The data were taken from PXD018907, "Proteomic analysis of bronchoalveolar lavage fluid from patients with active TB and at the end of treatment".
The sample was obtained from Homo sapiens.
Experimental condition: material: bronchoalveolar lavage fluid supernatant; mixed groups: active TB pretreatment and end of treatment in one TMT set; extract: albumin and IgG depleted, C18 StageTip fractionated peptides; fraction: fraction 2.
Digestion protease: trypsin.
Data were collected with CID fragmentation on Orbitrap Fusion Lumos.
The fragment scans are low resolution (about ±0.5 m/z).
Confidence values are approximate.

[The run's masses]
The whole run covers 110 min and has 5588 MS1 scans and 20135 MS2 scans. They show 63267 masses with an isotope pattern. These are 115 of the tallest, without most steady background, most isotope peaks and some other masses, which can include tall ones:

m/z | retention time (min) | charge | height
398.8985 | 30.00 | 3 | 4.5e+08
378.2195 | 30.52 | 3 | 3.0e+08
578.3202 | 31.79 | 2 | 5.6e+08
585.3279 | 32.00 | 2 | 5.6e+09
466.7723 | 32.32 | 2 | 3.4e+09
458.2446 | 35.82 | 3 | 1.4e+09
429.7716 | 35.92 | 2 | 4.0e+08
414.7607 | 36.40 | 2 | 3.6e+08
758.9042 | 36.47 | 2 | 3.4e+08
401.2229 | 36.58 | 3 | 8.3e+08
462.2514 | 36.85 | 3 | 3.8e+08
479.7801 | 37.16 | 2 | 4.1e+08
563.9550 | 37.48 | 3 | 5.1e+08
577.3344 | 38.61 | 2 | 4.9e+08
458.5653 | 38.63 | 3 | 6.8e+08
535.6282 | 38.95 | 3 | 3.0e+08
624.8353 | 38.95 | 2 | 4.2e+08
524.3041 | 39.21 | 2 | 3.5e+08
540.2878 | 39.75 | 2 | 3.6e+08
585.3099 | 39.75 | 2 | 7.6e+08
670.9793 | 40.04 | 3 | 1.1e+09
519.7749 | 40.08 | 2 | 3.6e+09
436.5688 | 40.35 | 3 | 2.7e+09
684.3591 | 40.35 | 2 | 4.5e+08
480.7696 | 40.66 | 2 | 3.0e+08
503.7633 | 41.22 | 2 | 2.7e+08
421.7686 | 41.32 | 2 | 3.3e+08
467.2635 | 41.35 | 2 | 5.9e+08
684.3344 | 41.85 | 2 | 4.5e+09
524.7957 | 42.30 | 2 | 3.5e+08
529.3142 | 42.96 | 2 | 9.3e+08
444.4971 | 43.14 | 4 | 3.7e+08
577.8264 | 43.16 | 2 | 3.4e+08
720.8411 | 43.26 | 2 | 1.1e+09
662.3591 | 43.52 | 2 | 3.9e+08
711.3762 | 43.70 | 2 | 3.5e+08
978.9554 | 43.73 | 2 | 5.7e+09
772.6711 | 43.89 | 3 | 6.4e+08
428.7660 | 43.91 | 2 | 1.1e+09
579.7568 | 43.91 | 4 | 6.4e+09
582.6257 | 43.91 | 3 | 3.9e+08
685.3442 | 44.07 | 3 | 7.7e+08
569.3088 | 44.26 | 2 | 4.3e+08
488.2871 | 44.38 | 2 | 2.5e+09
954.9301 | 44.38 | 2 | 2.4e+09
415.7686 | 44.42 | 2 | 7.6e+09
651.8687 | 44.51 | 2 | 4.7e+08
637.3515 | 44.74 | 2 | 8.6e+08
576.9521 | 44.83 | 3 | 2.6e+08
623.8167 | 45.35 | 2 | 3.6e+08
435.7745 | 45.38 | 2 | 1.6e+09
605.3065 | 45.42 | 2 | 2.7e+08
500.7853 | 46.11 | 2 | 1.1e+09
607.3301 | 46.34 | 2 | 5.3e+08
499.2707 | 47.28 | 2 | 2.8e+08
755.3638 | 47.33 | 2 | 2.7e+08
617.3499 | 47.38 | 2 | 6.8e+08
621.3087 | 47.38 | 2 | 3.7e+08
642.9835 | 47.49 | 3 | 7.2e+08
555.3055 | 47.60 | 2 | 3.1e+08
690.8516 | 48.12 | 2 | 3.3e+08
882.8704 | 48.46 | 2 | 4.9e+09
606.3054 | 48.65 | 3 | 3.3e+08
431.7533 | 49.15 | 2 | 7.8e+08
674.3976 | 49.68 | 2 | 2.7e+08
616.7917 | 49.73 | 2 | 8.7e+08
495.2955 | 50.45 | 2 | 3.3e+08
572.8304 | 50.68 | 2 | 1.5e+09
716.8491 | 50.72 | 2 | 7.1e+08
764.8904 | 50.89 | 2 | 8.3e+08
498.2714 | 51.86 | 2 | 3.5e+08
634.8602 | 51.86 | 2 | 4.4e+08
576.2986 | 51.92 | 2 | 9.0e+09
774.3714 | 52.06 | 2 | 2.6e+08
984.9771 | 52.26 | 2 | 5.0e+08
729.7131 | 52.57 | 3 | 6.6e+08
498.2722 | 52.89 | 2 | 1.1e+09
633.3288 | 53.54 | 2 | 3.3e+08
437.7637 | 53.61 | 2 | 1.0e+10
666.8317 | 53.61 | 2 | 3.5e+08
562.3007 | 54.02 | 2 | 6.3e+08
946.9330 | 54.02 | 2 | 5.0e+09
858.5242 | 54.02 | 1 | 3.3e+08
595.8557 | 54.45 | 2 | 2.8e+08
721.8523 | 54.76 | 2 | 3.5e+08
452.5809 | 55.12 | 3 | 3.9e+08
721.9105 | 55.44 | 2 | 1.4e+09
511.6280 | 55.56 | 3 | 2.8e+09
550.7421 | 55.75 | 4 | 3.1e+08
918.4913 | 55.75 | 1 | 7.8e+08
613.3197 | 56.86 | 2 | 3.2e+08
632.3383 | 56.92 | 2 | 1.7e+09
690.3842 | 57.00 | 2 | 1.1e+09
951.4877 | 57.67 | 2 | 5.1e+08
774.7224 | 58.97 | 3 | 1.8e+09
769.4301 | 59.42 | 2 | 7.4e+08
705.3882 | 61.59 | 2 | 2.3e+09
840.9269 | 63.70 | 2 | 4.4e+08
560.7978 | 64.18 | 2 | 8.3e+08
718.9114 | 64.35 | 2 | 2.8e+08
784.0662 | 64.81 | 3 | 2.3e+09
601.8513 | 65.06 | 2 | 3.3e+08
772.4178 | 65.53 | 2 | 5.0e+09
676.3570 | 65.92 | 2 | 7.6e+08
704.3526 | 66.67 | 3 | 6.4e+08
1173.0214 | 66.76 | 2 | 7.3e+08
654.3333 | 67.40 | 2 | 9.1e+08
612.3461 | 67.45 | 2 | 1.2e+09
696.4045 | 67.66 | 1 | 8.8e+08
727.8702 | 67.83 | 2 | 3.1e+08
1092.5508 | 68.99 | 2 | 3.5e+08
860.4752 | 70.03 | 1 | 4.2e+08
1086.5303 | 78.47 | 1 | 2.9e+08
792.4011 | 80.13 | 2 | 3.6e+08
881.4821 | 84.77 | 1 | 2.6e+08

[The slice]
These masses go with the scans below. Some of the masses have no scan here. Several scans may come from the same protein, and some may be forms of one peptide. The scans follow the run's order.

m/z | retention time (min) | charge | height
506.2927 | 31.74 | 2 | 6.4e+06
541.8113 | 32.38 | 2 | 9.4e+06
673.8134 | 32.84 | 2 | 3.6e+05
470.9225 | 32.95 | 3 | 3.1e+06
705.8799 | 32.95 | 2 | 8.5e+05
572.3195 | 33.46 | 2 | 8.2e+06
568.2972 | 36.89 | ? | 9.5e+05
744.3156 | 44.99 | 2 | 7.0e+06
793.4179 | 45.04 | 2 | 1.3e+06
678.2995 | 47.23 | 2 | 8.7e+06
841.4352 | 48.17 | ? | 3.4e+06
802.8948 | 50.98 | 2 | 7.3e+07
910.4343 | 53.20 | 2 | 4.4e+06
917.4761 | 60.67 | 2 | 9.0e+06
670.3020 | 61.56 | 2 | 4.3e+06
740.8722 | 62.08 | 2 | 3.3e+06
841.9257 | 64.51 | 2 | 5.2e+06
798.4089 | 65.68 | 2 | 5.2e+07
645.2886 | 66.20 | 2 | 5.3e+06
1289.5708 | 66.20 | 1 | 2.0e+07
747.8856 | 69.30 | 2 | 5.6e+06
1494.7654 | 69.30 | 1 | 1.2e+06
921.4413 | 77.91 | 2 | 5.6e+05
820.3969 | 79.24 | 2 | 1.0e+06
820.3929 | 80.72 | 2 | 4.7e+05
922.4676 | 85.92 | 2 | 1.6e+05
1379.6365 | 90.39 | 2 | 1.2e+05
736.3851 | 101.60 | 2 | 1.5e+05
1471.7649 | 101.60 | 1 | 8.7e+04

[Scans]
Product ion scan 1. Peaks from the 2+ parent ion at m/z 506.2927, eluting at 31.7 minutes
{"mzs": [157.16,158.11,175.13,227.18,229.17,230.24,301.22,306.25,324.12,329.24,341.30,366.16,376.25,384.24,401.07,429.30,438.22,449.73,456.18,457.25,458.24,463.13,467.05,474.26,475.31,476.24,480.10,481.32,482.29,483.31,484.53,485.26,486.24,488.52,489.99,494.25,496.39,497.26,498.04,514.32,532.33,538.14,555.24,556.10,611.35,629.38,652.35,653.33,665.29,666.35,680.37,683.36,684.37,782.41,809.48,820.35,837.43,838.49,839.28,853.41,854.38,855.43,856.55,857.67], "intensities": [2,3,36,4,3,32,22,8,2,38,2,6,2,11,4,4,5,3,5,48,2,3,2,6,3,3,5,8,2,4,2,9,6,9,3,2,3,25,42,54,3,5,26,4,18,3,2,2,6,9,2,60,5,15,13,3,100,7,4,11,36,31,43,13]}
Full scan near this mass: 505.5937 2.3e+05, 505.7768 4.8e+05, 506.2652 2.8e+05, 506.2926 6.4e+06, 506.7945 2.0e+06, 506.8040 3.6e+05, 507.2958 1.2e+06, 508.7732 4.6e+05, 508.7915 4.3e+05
Candidate sequences:
#1 (tmt)-VQGPPER, 99%
Peak identities:
mz,ion
157.16,y1-18
158.11,y1-17
175.13,y1
301.22,a1
329.24,b1
384.24,y3-17
401.07,y3
429.30,a2
457.25,b2
458.24,b2 M+1
496.39,b3-18
514.32,b3
555.24,y5
556.10,y5 M+1
611.35,b4
665.29,y6-18
666.35,y6-17
680.37,a5
683.36,y6
684.37,y6 M+1
809.48,a6
820.35,b6-17
837.43,b6
838.49,b6 M+1

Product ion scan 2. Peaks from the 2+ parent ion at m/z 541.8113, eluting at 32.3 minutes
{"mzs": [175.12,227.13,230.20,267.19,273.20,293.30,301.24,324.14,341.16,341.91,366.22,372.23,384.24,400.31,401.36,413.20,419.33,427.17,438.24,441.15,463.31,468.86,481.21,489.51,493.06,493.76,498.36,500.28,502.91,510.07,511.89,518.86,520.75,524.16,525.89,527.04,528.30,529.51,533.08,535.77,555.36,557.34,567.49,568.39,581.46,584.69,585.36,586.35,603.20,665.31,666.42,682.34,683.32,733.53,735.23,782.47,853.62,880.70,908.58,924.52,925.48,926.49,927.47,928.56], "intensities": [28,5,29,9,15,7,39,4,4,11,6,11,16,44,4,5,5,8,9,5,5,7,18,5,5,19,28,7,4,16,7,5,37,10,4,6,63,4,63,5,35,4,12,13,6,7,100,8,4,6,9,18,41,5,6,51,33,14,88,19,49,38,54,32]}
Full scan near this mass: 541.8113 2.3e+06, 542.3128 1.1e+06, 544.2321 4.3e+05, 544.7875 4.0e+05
Against scan 1, this peptide measures about 71.04 Da heavier. The peaks in common include that scan's y1, y5 and y6. Shifted by that mass: that scan's b1 to 400.31 (b2 here), b2 to 528.30 (b3 here), b3 to 585.36 (b4 here), b4 to 682.34 (b5 here), b6 to 908.58 (b7 here).
Candidate sequences:
#1 (tmt)-AVQGPPER, 99%
Peak identities:
mz,ion
175.12,y1
273.20,a1
301.24,b1
372.23,a2
384.24,y3-17
400.31,b2
481.21,y4-17
498.36,y4
500.28,a3
528.30,b3
533.08,precursor-18(2+)
555.36,y5
568.39,b4-17
585.36,b4
586.35,b4 M+1
666.42,y6-17
682.34,b5
683.32,y6
782.47,y7
908.58,b7

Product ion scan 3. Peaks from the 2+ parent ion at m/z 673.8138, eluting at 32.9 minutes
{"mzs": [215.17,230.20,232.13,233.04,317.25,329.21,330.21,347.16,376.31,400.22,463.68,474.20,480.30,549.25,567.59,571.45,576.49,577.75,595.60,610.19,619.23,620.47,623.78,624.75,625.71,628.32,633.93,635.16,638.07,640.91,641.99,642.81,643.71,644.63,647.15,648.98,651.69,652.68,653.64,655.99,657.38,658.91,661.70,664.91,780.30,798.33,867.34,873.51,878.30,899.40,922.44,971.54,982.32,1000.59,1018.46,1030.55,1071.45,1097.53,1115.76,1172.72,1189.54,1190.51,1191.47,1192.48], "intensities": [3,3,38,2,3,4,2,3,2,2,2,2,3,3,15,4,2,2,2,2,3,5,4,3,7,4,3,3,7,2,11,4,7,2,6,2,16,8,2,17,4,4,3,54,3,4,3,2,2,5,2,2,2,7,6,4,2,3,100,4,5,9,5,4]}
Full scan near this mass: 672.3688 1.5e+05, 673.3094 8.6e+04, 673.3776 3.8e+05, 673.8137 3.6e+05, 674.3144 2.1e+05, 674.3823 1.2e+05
Candidate sequences:
#1 (tmt)-SYSAC(cam)TTDGR, 99%
Peak identities:
mz,ion
215.17,y2-17
232.13,y2
317.25,b1
329.21,y3-18
347.16,y3
480.30,b2
567.59,b3
620.47,b4-18
664.91,precursor-18(2+)
867.34,y8
899.40,b6
1000.59,b7
1030.55,y9
1097.53,b8-18
1115.76,b8
1172.72,b9

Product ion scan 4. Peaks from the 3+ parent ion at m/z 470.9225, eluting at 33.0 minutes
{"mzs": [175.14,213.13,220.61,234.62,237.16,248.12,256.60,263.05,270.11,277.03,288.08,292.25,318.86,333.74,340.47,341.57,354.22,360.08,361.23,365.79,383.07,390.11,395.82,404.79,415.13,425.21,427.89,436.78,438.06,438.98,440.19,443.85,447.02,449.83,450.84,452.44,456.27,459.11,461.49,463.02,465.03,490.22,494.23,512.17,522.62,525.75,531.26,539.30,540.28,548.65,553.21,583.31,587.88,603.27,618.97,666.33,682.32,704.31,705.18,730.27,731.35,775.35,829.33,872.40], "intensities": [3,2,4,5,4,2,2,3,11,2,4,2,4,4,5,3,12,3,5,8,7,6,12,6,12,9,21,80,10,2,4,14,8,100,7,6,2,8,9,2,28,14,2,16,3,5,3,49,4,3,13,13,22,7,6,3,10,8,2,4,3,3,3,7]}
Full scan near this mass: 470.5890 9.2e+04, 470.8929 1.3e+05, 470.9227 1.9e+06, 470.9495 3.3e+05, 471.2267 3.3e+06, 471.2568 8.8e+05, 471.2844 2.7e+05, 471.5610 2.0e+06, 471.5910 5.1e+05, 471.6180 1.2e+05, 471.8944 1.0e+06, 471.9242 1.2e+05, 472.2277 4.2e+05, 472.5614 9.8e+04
Candidate sequences:
#1 (tmt)-THAPATLEADR, 99%
Peak identities:
mz,ion
175.14,y1
270.11,b3(2+)
354.22,b5(2+)
361.23,y3
395.82,b6-18(2+)
404.79,b6(2+)
427.89,y8-18(2+)
436.78,y8(2+)
440.19,a2
461.49,b7(2+)
465.03,precursor-18(3+)
490.22,y4
525.75,b8(2+)
539.30,b3
540.28,b3 M+1
603.27,y5
618.97,b10(2+)
704.31,y6
705.18,y6 M+1
775.35,y7
872.40,y8

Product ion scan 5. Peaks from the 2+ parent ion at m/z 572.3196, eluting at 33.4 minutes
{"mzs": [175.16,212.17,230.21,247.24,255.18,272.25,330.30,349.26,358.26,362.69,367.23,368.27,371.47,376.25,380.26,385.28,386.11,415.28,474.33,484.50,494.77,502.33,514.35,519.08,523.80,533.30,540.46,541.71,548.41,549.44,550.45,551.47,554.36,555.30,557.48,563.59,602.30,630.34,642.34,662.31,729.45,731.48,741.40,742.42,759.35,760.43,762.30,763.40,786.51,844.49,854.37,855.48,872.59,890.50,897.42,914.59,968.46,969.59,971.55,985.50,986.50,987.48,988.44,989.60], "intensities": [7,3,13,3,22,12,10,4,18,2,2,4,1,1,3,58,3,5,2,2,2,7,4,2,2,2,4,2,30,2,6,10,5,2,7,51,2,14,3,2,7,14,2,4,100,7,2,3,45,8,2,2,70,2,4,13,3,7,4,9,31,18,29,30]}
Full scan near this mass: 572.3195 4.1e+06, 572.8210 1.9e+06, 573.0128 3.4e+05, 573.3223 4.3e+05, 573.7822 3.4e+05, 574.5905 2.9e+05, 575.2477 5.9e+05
Candidate sequences:
#1 (tmt)-QGSQELPR, 99%
Peak identities:
mz,ion
175.16,y1
255.18,y2-17
272.25,y2
330.30,a1
358.26,b1
367.23,y3-18
368.27,y3-17
385.28,y3
386.11,y3 M+1
415.28,b2
474.33,a3
502.33,b3
514.35,y4
563.59,precursor-18(2+)
630.34,b4
642.34,y5
729.45,y6
731.48,a5
741.40,b5-18
742.42,b5-17
759.35,b5
760.43,b5 M+1
786.51,y7
844.49,a6
872.59,b6
969.59,b7

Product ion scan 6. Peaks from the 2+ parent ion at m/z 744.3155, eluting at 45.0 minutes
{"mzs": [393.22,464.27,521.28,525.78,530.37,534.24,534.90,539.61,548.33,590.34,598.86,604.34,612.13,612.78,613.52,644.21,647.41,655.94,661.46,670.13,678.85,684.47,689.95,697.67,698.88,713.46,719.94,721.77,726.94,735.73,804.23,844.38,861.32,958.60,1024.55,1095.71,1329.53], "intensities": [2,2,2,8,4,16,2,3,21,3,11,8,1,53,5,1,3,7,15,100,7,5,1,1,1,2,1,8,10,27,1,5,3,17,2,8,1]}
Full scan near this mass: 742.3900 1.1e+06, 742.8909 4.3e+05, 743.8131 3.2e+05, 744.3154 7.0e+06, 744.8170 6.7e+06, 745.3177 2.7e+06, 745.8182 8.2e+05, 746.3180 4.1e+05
Candidate sequences:
#1 (tmt)-YAGYC(cam)NHENM, 99%
Peak identities:
mz,ion
530.37,y4
548.33,y9(2+) or b7(2+)
612.78,b8(2+)
670.13,b9(2+)
684.47,b4
735.73,precursor-18(2+)
844.38,b5
958.60,b6
1095.71,b7 or y9

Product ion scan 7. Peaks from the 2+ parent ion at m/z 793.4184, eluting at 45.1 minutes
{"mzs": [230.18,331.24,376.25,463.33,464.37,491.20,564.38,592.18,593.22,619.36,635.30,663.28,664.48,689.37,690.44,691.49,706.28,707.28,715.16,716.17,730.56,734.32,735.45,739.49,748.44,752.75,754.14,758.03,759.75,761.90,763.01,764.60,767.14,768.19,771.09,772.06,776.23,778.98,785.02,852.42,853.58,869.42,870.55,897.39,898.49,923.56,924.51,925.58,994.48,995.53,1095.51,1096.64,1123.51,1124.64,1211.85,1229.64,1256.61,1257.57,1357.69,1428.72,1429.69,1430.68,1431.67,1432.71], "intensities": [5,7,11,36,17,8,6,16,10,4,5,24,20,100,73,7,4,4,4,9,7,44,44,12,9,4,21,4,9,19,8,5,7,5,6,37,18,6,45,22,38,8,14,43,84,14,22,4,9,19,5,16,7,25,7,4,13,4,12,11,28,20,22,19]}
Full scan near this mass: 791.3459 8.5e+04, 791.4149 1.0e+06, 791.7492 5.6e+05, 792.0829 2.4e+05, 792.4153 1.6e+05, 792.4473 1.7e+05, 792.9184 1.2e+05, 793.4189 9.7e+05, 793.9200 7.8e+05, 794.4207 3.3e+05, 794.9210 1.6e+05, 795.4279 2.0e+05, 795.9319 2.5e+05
Candidate sequences:
#1 (tmt)-TC(cam)TAAYPESK(tmt), 99%
Peak identities:
mz,ion
331.24,b1
376.25,y1
463.33,y2
491.20,b2
564.38,a3
592.18,b3 or y3
619.36,y9-18(2+)
635.30,a4
663.28,b4
689.37,y4
706.28,a5
734.32,b5
852.42,y5
869.42,a6
897.39,b6
923.56,y6
994.48,y7 or b7
1123.51,b8

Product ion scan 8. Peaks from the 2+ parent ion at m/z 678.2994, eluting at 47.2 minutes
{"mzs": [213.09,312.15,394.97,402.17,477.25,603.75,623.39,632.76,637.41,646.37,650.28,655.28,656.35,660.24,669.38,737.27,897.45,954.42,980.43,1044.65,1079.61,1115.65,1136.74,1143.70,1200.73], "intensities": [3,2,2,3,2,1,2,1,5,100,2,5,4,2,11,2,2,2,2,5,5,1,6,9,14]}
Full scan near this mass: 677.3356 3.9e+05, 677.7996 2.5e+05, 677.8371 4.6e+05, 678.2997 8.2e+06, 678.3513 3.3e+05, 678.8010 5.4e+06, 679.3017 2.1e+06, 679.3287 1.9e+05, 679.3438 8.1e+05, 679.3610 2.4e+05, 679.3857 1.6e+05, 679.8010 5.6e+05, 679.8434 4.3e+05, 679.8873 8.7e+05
Candidate sequences:
#1 (tmt)-GDTFSC(cam)M(ox)VGH, 99%
Peak identities:
mz,ion
213.09,y2
312.15,y3
402.17,b2
650.28,b4
669.38,precursor-18(2+)
737.27,b5
897.45,b6
954.42,y8
1044.65,b7
1143.70,b8
1200.73,b9

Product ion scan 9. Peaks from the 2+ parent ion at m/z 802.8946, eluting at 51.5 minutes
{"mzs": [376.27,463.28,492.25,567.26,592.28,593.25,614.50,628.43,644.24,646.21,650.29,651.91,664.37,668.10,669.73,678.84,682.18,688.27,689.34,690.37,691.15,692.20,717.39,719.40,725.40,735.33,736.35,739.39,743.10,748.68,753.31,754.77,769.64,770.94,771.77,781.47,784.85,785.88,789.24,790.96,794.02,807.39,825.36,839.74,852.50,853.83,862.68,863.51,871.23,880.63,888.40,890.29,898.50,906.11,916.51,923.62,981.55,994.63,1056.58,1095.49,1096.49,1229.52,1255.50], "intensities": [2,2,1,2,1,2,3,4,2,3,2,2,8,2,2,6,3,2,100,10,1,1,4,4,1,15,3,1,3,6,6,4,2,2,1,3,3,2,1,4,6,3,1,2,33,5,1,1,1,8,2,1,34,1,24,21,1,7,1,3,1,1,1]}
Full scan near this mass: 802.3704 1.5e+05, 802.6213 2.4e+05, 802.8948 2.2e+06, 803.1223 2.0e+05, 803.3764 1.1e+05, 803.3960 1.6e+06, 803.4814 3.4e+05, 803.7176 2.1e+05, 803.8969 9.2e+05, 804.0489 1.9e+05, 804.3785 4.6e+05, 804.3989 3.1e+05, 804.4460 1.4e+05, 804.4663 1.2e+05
Relative to scan 7, this peptide measures about 18.95 Da heavier. Shared peaks include that scan's y2, y4, y5 and y6. Moved by the same mass: scan 7's b4 to 682.18 (b6 here), b5 to 753.31 (b7 here), b6 to 916.51 (b8 here).
Candidate sequences:
#1 TFTC(cam)TAAYPESK(tmt), 99%
Peak identities:
mz,ion
463.28,y2
628.43,y9(2+)
664.37,b6-18
678.84,y10(2+)
682.18,b6
689.34,y4
690.37,y4 M+1
735.33,b7-18
736.35,b7-18 M+1
753.31,b7
794.02,precursor-18(2+)
852.50,y5
888.40,a8
898.50,b8-18
916.51,b8
923.62,y6
994.63,y7
1095.49,y8
1096.49,y8 M+1

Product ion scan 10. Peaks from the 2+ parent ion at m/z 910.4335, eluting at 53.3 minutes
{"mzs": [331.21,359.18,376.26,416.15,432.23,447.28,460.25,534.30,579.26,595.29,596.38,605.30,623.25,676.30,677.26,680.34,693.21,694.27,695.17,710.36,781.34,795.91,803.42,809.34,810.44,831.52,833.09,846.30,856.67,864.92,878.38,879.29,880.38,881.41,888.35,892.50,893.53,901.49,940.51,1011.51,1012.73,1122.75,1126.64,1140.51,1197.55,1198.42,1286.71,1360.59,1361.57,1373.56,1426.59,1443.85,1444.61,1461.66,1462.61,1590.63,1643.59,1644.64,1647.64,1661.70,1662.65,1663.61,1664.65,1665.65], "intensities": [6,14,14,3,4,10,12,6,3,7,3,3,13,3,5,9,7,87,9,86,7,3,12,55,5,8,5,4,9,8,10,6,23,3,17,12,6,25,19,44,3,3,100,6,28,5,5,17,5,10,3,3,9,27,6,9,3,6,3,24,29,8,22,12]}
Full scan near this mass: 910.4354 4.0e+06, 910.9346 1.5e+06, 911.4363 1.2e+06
Candidate sequences: not identified

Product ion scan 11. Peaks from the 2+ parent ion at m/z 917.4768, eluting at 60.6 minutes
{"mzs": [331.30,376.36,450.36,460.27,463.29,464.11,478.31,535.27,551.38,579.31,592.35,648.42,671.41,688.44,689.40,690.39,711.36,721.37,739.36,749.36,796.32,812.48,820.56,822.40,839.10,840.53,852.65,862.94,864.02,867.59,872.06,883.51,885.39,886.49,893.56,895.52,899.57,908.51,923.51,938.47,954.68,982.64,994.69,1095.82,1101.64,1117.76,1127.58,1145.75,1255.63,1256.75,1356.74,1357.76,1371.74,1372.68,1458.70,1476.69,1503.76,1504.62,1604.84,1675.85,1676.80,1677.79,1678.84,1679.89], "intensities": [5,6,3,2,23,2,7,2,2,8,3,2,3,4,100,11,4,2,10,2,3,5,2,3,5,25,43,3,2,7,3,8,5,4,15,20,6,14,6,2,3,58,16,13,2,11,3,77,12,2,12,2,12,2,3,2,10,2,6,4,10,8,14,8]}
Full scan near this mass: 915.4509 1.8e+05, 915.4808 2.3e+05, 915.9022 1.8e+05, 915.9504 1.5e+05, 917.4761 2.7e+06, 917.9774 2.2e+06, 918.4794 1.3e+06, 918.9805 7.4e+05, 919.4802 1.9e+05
Against scan 9, the neutral mass is about 229.16 Da heavier. Recurring here: scan 9's y2, y4, y5, y6, y7 and y8. Shifted by that mass: that scan's b7 to 982.64, b8 to 1145.75.
Candidate sequences:
#1 (tmt)-TFTC(cam)TAAYPESK(tmt), 99%
Peak identities:
mz,ion
331.30,b1
376.36,y1
450.36,a2
460.27,b2-18
463.29,y2
464.11,y2 M+1
478.31,b2
551.38,a3
579.31,b3
592.35,y3
671.41,y4-18
689.40,y4
690.39,y4 M+1
711.36,a4
739.36,b4
812.48,a5
822.40,b5-18
840.53,b5
852.65,y5
883.51,a6
893.56,b6-18
908.51,precursor-18(2+)
923.51,y6
954.68,a7
982.64,b7
994.69,y7
1095.82,y8
1127.58,b8-18
1145.75,b8
1255.63,y9
1256.75,y9 M+1
1356.74,y10
1357.76,y10 M+1
1371.74,b10
1372.68,b10 M+1
1458.70,b11
1503.76,y11
1504.62,y11 M+1

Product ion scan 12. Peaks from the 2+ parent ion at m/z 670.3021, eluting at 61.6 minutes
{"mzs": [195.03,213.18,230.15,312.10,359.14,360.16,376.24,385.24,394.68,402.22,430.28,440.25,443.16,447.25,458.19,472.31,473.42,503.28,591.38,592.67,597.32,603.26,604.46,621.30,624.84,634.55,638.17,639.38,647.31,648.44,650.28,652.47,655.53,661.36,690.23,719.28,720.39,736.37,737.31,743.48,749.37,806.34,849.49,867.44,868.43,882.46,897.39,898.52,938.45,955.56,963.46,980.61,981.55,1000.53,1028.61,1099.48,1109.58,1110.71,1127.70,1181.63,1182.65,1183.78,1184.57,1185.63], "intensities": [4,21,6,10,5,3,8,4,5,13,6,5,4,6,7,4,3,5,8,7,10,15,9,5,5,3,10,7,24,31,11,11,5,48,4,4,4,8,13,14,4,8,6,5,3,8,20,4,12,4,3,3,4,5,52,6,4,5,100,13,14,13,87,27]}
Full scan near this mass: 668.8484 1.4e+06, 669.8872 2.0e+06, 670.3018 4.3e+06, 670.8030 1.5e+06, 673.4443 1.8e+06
Compared with scan 8, the neutral mass is about 15.99 Da lighter. Recurring here: that scan's b2, b4, b5, b6, y2 and y3. Moved by the same mass: scan 8's b7 to 1028.61, b8 to 1127.70, b9 to 1184.57, y8 to 938.45.
Candidate sequences:
#1 (tmt)-GDTFSC(cam)MVGH, 99%
Peak identities:
mz,ion
195.03,y2-18
213.18,y2
312.10,y3
402.22,b2
443.16,y4
503.28,b3
603.26,y5
650.28,b4
661.36,precursor-18(2+)
690.23,y6
719.28,b5-18
737.31,b5
897.39,b6
898.52,b6 M+1
938.45,y8
1000.53,a7
1028.61,b7
1099.48,a8
1109.58,b8-18
1127.70,b8
1184.57,b9
1185.63,b9 M+1

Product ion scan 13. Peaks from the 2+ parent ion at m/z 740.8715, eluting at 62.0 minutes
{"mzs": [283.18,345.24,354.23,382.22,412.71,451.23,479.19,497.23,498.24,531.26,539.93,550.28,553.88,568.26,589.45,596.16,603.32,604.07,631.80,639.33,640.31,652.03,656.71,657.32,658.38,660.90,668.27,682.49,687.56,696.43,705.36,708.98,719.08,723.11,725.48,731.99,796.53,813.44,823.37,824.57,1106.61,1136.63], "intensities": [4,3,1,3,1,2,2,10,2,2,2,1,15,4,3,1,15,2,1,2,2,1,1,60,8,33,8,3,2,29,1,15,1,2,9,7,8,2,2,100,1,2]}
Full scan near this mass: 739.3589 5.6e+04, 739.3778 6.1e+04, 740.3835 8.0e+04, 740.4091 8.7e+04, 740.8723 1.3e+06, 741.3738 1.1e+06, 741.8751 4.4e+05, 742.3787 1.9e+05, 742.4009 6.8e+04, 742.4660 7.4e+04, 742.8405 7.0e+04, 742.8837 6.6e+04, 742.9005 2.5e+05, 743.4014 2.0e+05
Candidate sequences:
#1 (tmt)-DWHGVPGQVDAA, 99%
Peak identities:
mz,ion
345.24,b1
553.88,b8(2+)
603.32,b9(2+)
639.33,y7-18
657.32,y7
658.38,y7 M+1
660.90,b10(2+)
668.27,b3
696.43,b11(2+)
725.48,b4
731.99,precursor-18(2+)
796.53,a5
813.44,y9
824.57,b5
1106.61,b8
1136.63,y11

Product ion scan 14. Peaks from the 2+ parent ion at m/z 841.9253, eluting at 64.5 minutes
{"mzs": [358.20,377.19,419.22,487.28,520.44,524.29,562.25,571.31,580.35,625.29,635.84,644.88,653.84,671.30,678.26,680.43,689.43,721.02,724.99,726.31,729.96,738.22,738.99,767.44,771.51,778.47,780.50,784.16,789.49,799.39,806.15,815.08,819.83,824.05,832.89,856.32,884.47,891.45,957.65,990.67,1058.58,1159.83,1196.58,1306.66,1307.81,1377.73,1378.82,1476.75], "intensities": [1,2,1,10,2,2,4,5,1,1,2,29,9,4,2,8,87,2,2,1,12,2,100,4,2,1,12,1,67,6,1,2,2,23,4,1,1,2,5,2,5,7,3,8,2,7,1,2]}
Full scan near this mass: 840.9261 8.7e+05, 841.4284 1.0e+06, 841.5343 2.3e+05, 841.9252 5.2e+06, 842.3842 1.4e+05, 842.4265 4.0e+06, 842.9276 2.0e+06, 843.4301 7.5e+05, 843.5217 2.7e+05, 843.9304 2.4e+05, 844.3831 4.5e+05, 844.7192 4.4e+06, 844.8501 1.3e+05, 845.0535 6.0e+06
Candidate sequences:
#1 (tmt)-QEPSQGTTTFAVTS, 90%
Peak identities:
mz,ion
358.20,b1
377.19,y4
487.28,b2
524.29,y5
625.29,y6
671.30,b4
771.51,a5
799.39,b5
832.89,precursor-18(2+)
957.65,b7
1058.58,b8
1196.58,y12
1306.66,b10
1307.81,b10 M+1
1377.73,b11
1378.82,b11 M+1
1476.75,b12

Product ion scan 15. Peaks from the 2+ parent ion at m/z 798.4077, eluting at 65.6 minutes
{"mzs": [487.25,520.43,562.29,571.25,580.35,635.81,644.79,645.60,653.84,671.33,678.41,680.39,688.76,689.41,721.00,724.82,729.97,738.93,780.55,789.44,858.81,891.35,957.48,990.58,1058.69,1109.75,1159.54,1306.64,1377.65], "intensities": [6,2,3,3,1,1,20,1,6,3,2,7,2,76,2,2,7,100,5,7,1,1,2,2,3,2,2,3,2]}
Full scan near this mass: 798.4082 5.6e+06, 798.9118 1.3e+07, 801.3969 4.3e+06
Compared with scan 14, this peptide measures about 87.04 Da lighter. The peaks in common include that scan's b2, b4, b7, b8, b10 and b11.
Candidate sequences:
#1 (tmt)-QEPSQGTTTFAVT, 90%
Peak identities:
mz,ion
487.25,b2
671.33,b4
789.44,precursor-18(2+)
957.48,b7
1058.69,b8
1159.54,b9
1306.64,b10
1377.65,b11

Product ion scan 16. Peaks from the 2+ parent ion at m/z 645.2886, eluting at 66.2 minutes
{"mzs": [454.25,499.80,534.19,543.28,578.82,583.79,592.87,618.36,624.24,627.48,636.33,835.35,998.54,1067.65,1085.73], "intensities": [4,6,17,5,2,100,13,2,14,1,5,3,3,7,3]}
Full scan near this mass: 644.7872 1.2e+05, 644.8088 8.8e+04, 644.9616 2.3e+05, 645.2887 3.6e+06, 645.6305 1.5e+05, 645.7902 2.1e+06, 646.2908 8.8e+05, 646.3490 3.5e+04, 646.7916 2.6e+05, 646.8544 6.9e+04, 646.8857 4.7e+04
Candidate sequences:
#1 (tmt)-DLC(cam)GC(cam)YSVS, 90%
Peak identities:
mz,ion
618.36,b3
636.33,precursor-18(2+)
835.35,b5
998.54,b6
1067.65,b7-18
1085.73,b7

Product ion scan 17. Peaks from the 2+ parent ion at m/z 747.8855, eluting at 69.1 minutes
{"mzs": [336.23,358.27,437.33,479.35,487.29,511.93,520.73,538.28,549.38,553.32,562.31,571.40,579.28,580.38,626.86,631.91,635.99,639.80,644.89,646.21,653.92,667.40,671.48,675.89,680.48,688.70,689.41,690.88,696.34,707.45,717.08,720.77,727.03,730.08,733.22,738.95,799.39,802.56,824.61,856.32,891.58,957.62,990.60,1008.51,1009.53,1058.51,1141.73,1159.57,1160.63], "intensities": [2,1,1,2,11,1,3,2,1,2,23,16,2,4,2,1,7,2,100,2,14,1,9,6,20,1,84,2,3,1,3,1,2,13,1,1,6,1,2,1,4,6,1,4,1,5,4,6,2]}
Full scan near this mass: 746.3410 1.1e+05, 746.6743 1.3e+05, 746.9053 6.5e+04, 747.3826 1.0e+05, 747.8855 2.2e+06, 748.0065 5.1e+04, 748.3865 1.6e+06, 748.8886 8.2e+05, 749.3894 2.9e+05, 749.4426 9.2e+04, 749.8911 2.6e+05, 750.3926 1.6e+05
Relative to scan 15, this peptide measures about 101.04 Da lighter. Shared peaks include that scan's b2, b4, b7, b8 and b9.
Candidate sequences:
#1 (tmt)-QEPSQGTTTFAV, 99%
Peak identities:
mz,ion
336.23,y3
487.29,b2
538.28,y5
671.48,b4
696.34,y7
799.39,b5
957.62,b7
1008.51,y10
1009.53,y10 M+1
1058.51,b8
1159.57,b9
1160.63,b9 M+1

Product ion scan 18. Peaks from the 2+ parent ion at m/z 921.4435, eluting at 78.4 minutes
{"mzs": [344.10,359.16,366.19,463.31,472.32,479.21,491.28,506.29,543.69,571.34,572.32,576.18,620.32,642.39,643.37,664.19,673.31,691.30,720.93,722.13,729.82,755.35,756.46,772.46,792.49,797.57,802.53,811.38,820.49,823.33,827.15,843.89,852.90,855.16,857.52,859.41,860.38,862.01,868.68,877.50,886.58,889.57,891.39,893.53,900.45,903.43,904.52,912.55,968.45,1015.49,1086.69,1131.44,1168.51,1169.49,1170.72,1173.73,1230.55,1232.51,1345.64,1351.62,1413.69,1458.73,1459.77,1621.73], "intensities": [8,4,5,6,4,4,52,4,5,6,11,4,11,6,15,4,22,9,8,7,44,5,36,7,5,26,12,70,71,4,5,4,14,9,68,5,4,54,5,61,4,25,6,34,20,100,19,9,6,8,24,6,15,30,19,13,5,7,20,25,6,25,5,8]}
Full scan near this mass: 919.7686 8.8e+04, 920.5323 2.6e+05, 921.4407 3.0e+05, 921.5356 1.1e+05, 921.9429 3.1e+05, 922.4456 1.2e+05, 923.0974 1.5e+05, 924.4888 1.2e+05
Candidate sequences:
#1 (tmt)-NFPPSQDASGDLYTT, 99%
Peak identities:
mz,ion
344.10,b1
366.19,y3-18
463.31,a2
479.21,y4-18
491.28,b2
571.34,b3-17
755.35,b5-17
756.46,y7
772.46,b5
900.45,b6
912.55,precursor-18(2+)
1015.49,b7
1086.69,b8
1173.73,b9
1230.55,b10
1345.64,b11
1351.62,y13
1458.73,b12
1459.77,b12 M+1
1621.73,b13

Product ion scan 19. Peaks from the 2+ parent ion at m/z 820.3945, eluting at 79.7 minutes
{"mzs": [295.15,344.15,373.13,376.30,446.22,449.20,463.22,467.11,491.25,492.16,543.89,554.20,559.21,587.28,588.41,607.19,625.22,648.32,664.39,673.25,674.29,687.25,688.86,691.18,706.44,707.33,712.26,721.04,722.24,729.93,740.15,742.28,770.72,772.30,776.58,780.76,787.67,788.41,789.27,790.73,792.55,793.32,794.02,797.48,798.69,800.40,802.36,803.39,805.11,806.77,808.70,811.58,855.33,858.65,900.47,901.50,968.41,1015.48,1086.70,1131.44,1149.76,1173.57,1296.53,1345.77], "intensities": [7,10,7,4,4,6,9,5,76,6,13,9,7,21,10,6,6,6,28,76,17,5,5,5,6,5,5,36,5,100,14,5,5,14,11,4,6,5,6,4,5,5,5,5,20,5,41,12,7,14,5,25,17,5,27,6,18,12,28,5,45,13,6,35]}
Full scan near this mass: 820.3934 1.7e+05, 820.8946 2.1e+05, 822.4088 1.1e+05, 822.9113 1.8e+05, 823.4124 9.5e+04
Relative to scan 18, this peptide measures about 202.10 Da lighter. The peaks in common include that scan's b1, b2, b5, b6, b7, b8, b9 and b11. Moved by the same mass: that scan's y7 to 554.20 (y5 here), y13 to 1149.76 (y11 here).
Candidate sequences:
#1 (tmt)-NFPPSQDASGDLY, 99%
Peak identities:
mz,ion
295.15,y2
344.15,b1
449.20,y4-18
463.22,a2
467.11,y4
491.25,b2
492.16,b2 M+1
554.20,y5
607.19,y6-18
625.22,y6
740.15,y7
772.30,b5
811.58,precursor-18(2+)
900.47,b6
901.50,b6 M+1
1015.48,b7
1086.70,b8
1131.44,y11-18
1149.76,y11
1173.57,b9
1296.53,y12
1345.77,b11

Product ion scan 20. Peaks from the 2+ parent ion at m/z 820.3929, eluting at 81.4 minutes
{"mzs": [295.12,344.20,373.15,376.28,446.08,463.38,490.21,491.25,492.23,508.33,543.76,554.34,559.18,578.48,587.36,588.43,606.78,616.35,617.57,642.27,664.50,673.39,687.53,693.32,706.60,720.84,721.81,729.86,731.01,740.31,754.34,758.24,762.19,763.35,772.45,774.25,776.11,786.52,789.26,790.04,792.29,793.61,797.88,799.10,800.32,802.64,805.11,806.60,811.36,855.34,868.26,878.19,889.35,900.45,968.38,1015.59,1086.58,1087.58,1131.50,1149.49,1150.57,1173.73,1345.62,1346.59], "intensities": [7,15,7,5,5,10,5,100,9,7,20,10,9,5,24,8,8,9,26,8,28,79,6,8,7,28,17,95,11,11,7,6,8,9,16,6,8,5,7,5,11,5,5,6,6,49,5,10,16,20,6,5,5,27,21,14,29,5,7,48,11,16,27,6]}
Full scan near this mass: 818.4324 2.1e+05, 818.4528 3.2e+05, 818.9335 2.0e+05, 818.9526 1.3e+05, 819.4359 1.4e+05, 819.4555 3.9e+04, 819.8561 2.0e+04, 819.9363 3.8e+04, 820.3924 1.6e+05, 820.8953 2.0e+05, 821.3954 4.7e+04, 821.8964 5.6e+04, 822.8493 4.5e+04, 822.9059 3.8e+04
The same precursor as scan 19, but 2 min later. Recurring here: scan 19's b6, b7, b8, b11, y2, y5, y7 and y11.
Candidate sequences:
#1 (tmt)-NFPPSQDASGDLY, 99%
Peak identities:
mz,ion
295.12,y2
344.20,b1
463.38,a2
491.25,b2
492.23,b2 M+1
554.34,y5
740.31,y7
754.34,b5-18
772.45,b5
811.36,precursor-18(2+)
868.26,y8
900.45,b6
1015.59,b7
1086.58,b8
1087.58,b8 M+1
1131.50,y11-18
1149.49,y11
1150.57,y11 M+1
1345.62,b11
1346.59,b11 M+1

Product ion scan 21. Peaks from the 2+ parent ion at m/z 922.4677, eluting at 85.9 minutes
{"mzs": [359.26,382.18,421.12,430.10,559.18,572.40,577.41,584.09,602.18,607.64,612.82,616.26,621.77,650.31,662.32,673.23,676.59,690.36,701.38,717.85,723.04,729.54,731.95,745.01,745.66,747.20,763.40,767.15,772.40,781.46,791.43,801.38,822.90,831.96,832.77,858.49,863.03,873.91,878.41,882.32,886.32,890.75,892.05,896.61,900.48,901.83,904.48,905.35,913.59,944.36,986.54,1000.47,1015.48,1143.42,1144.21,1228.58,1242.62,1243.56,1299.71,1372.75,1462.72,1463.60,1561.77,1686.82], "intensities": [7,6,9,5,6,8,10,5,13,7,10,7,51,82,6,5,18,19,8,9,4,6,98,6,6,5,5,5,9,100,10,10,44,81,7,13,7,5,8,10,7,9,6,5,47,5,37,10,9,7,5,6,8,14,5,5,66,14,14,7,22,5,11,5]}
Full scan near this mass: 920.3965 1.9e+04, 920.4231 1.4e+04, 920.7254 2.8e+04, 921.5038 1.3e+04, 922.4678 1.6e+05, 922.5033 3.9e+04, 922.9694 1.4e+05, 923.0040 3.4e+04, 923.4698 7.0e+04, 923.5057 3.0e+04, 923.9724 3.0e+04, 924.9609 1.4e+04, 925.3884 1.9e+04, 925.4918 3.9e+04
Candidate sequences:
#1 (tmt)-SELNQVDQVGYVTY, 99%
Peak identities:
mz,ion
382.18,y3
559.18,b3
602.18,y5
673.23,b4
701.38,y6
801.38,b5
882.32,b6-18
900.48,b6
913.59,precursor-18(2+)
944.36,y8
1015.48,b7
1143.42,b8
1242.62,b9
1243.56,b9 M+1
1299.71,b10
1462.72,b11
1463.60,b11 M+1
1561.77,b12

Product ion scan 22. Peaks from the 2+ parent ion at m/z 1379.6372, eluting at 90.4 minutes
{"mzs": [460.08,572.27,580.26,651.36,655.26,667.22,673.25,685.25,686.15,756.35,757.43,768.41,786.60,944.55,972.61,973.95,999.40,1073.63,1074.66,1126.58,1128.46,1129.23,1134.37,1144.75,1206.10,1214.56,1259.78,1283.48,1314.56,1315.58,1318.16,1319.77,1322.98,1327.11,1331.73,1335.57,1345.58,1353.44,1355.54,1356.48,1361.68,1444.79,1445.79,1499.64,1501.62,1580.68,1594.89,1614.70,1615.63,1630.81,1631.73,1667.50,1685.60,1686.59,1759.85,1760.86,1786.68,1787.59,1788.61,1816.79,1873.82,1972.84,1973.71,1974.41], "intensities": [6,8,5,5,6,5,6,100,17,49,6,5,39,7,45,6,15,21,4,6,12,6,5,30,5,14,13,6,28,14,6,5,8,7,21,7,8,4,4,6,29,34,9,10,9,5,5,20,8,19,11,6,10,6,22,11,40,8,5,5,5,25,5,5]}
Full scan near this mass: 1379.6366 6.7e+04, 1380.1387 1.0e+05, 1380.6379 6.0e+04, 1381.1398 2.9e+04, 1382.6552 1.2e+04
Candidate sequences:
#1 (tmt)-DNLTLWTADNAGEEGGEAPQEPQS, 99%
Peak identities:
mz,ion
460.08,y4
572.27,b3
655.26,b4-18
673.25,b4
685.25,y6
686.15,y6 M+1
756.35,y7
757.43,y7 M+1
768.41,b5-18
786.60,b5
944.55,a6
972.61,b6
999.40,y10
1073.63,b7
1074.66,b7 M+1
1126.58,b8-18
1128.46,y11
1144.75,b8
1259.78,b9
1314.56,y13
1315.58,y13 M+1
1345.58,a10
1444.79,b11
1445.79,b11 M+1
1499.64,y15
1501.62,b12
1614.70,y16
1615.63,y16 M+1
1630.81,b13
1631.73,b13 M+1
1685.60,y17
1686.59,y17 M+1
1759.85,b14
1760.86,b14 M+1
1786.68,y18
1787.59,y18 M+1
1816.79,b15
1873.82,b16
1972.84,y19
1973.71,y19 M+1

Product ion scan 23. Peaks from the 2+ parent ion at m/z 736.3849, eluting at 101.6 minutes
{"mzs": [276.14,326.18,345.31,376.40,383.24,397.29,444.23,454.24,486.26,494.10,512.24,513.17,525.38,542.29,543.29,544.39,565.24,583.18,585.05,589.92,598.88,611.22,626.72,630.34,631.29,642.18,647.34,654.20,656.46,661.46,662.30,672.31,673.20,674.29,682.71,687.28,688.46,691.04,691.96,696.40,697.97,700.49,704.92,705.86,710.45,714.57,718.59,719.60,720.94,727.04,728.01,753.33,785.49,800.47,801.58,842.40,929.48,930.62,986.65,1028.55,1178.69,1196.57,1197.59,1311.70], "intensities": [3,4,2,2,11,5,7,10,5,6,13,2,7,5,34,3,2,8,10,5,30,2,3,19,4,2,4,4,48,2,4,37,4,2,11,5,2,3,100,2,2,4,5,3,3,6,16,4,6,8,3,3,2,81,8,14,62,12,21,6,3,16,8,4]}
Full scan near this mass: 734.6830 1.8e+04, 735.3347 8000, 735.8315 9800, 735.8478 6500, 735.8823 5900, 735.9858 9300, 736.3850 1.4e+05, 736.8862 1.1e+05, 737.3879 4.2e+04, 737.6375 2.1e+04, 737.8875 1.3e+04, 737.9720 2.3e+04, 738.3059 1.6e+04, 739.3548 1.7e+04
Candidate sequences:
#1 (tmt)-DVWGIEGPIDAA, 99%
Peak identities:
mz,ion
276.14,y3
345.31,b1
444.23,b2
486.26,y5
543.29,y6
544.39,y6 M+1
630.34,b3
631.29,b3 M+1
672.31,y7
673.20,y7 M+1
687.28,b4
688.46,b4 M+1
785.49,y8
800.47,b5
801.58,b5 M+1
842.40,y9
929.48,b6
930.62,b6 M+1
986.65,b7
1028.55,y10
1178.69,b9-18
1196.57,b9
1197.59,b9 M+1
1311.70,b10

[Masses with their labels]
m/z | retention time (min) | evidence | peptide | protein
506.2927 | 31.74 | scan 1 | (tmt)-VQGPPER | IGHA1 (or a close relative)
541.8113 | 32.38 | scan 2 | (tmt)-AVQGPPER | IGHA1 (or a close relative)
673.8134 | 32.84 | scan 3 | (tmt)-SYSAC(cam)TTDGR | MMP9
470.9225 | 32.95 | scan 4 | (tmt)-THAPATLEADR | AHSA1
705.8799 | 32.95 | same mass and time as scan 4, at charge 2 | (tmt)-THAPATLEADR | AHSA1
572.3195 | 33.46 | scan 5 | (tmt)-QGSQELPR | IGHA1 (or a close relative)
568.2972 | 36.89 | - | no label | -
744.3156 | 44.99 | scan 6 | (tmt)-YAGYC(cam)NHENM | HEXB
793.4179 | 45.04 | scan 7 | (tmt)-TC(cam)TAAYPESK(tmt) | IGHA1
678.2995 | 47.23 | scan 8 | (tmt)-GDTFSC(cam)M(ox)VGH | IGHA1
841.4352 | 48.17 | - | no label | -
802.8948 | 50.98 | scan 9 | TFTC(cam)TAAYPESK(tmt) | IGHA1
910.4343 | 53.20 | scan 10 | no label | -
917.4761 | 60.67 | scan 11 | (tmt)-TFTC(cam)TAAYPESK(tmt) | IGHA1
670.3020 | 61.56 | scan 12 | (tmt)-GDTFSC(cam)MVGH | IGHA1
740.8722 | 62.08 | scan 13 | (tmt)-DWHGVPGQVDAA | VTN
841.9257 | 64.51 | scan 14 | (tmt)-QEPSQGTTTFAVTS | IGHA1
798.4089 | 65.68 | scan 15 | (tmt)-QEPSQGTTTFAVT | IGHA1
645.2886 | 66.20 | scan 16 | (tmt)-DLC(cam)GC(cam)YSVS | IGHA1 (or a close relative)
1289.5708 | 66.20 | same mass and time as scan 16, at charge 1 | (tmt)-DLC(cam)GC(cam)YSVS | IGHA1 (or a close relative)
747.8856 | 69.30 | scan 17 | (tmt)-QEPSQGTTTFAV | IGHA1
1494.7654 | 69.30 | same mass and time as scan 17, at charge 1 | (tmt)-QEPSQGTTTFAV | IGHA1
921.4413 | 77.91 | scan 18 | (tmt)-NFPPSQDASGDLYTT | IGHA1 (or a close relative)
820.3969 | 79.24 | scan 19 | (tmt)-NFPPSQDASGDLY | IGHA1 (or a close relative)
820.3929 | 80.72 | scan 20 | (tmt)-NFPPSQDASGDLY | IGHA1 (or a close relative)
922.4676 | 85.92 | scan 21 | (tmt)-SELNQVDQVGYVTY | MMP9
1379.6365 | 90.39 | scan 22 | (tmt)-DNLTLWTADNAGEEGGEAPQEPQS | SFN
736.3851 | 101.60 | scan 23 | (tmt)-DVWGIEGPIDAA | VTN
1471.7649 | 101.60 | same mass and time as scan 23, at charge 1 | (tmt)-DVWGIEGPIDAA | VTN

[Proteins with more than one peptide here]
- Scans 1, 2, 5, 7, 8, 9, 11, 12, 14, 15, 16, 17, 18, 19 and 20: 12 peptides of Immunoglobulin heavy constant alpha 1 (IGHA1, P01876). These scans cover residues 52-66, 170-186, 201-212, 266-273, 283-296 and 308-317 of its 398 residues. 6 of the peptides could also come from a close relative.
- Scans 3 and 21: 2 peptides of Matrix metalloproteinase-9 (MMP9, P14780). These scans cover residues 240-249 and 686-699 of its 707 residues.
- Scans 13 and 23: 2 peptides of Vitronectin (VTN, P04004). These scans cover residues 198-209 and 338-349 of its 478 residues.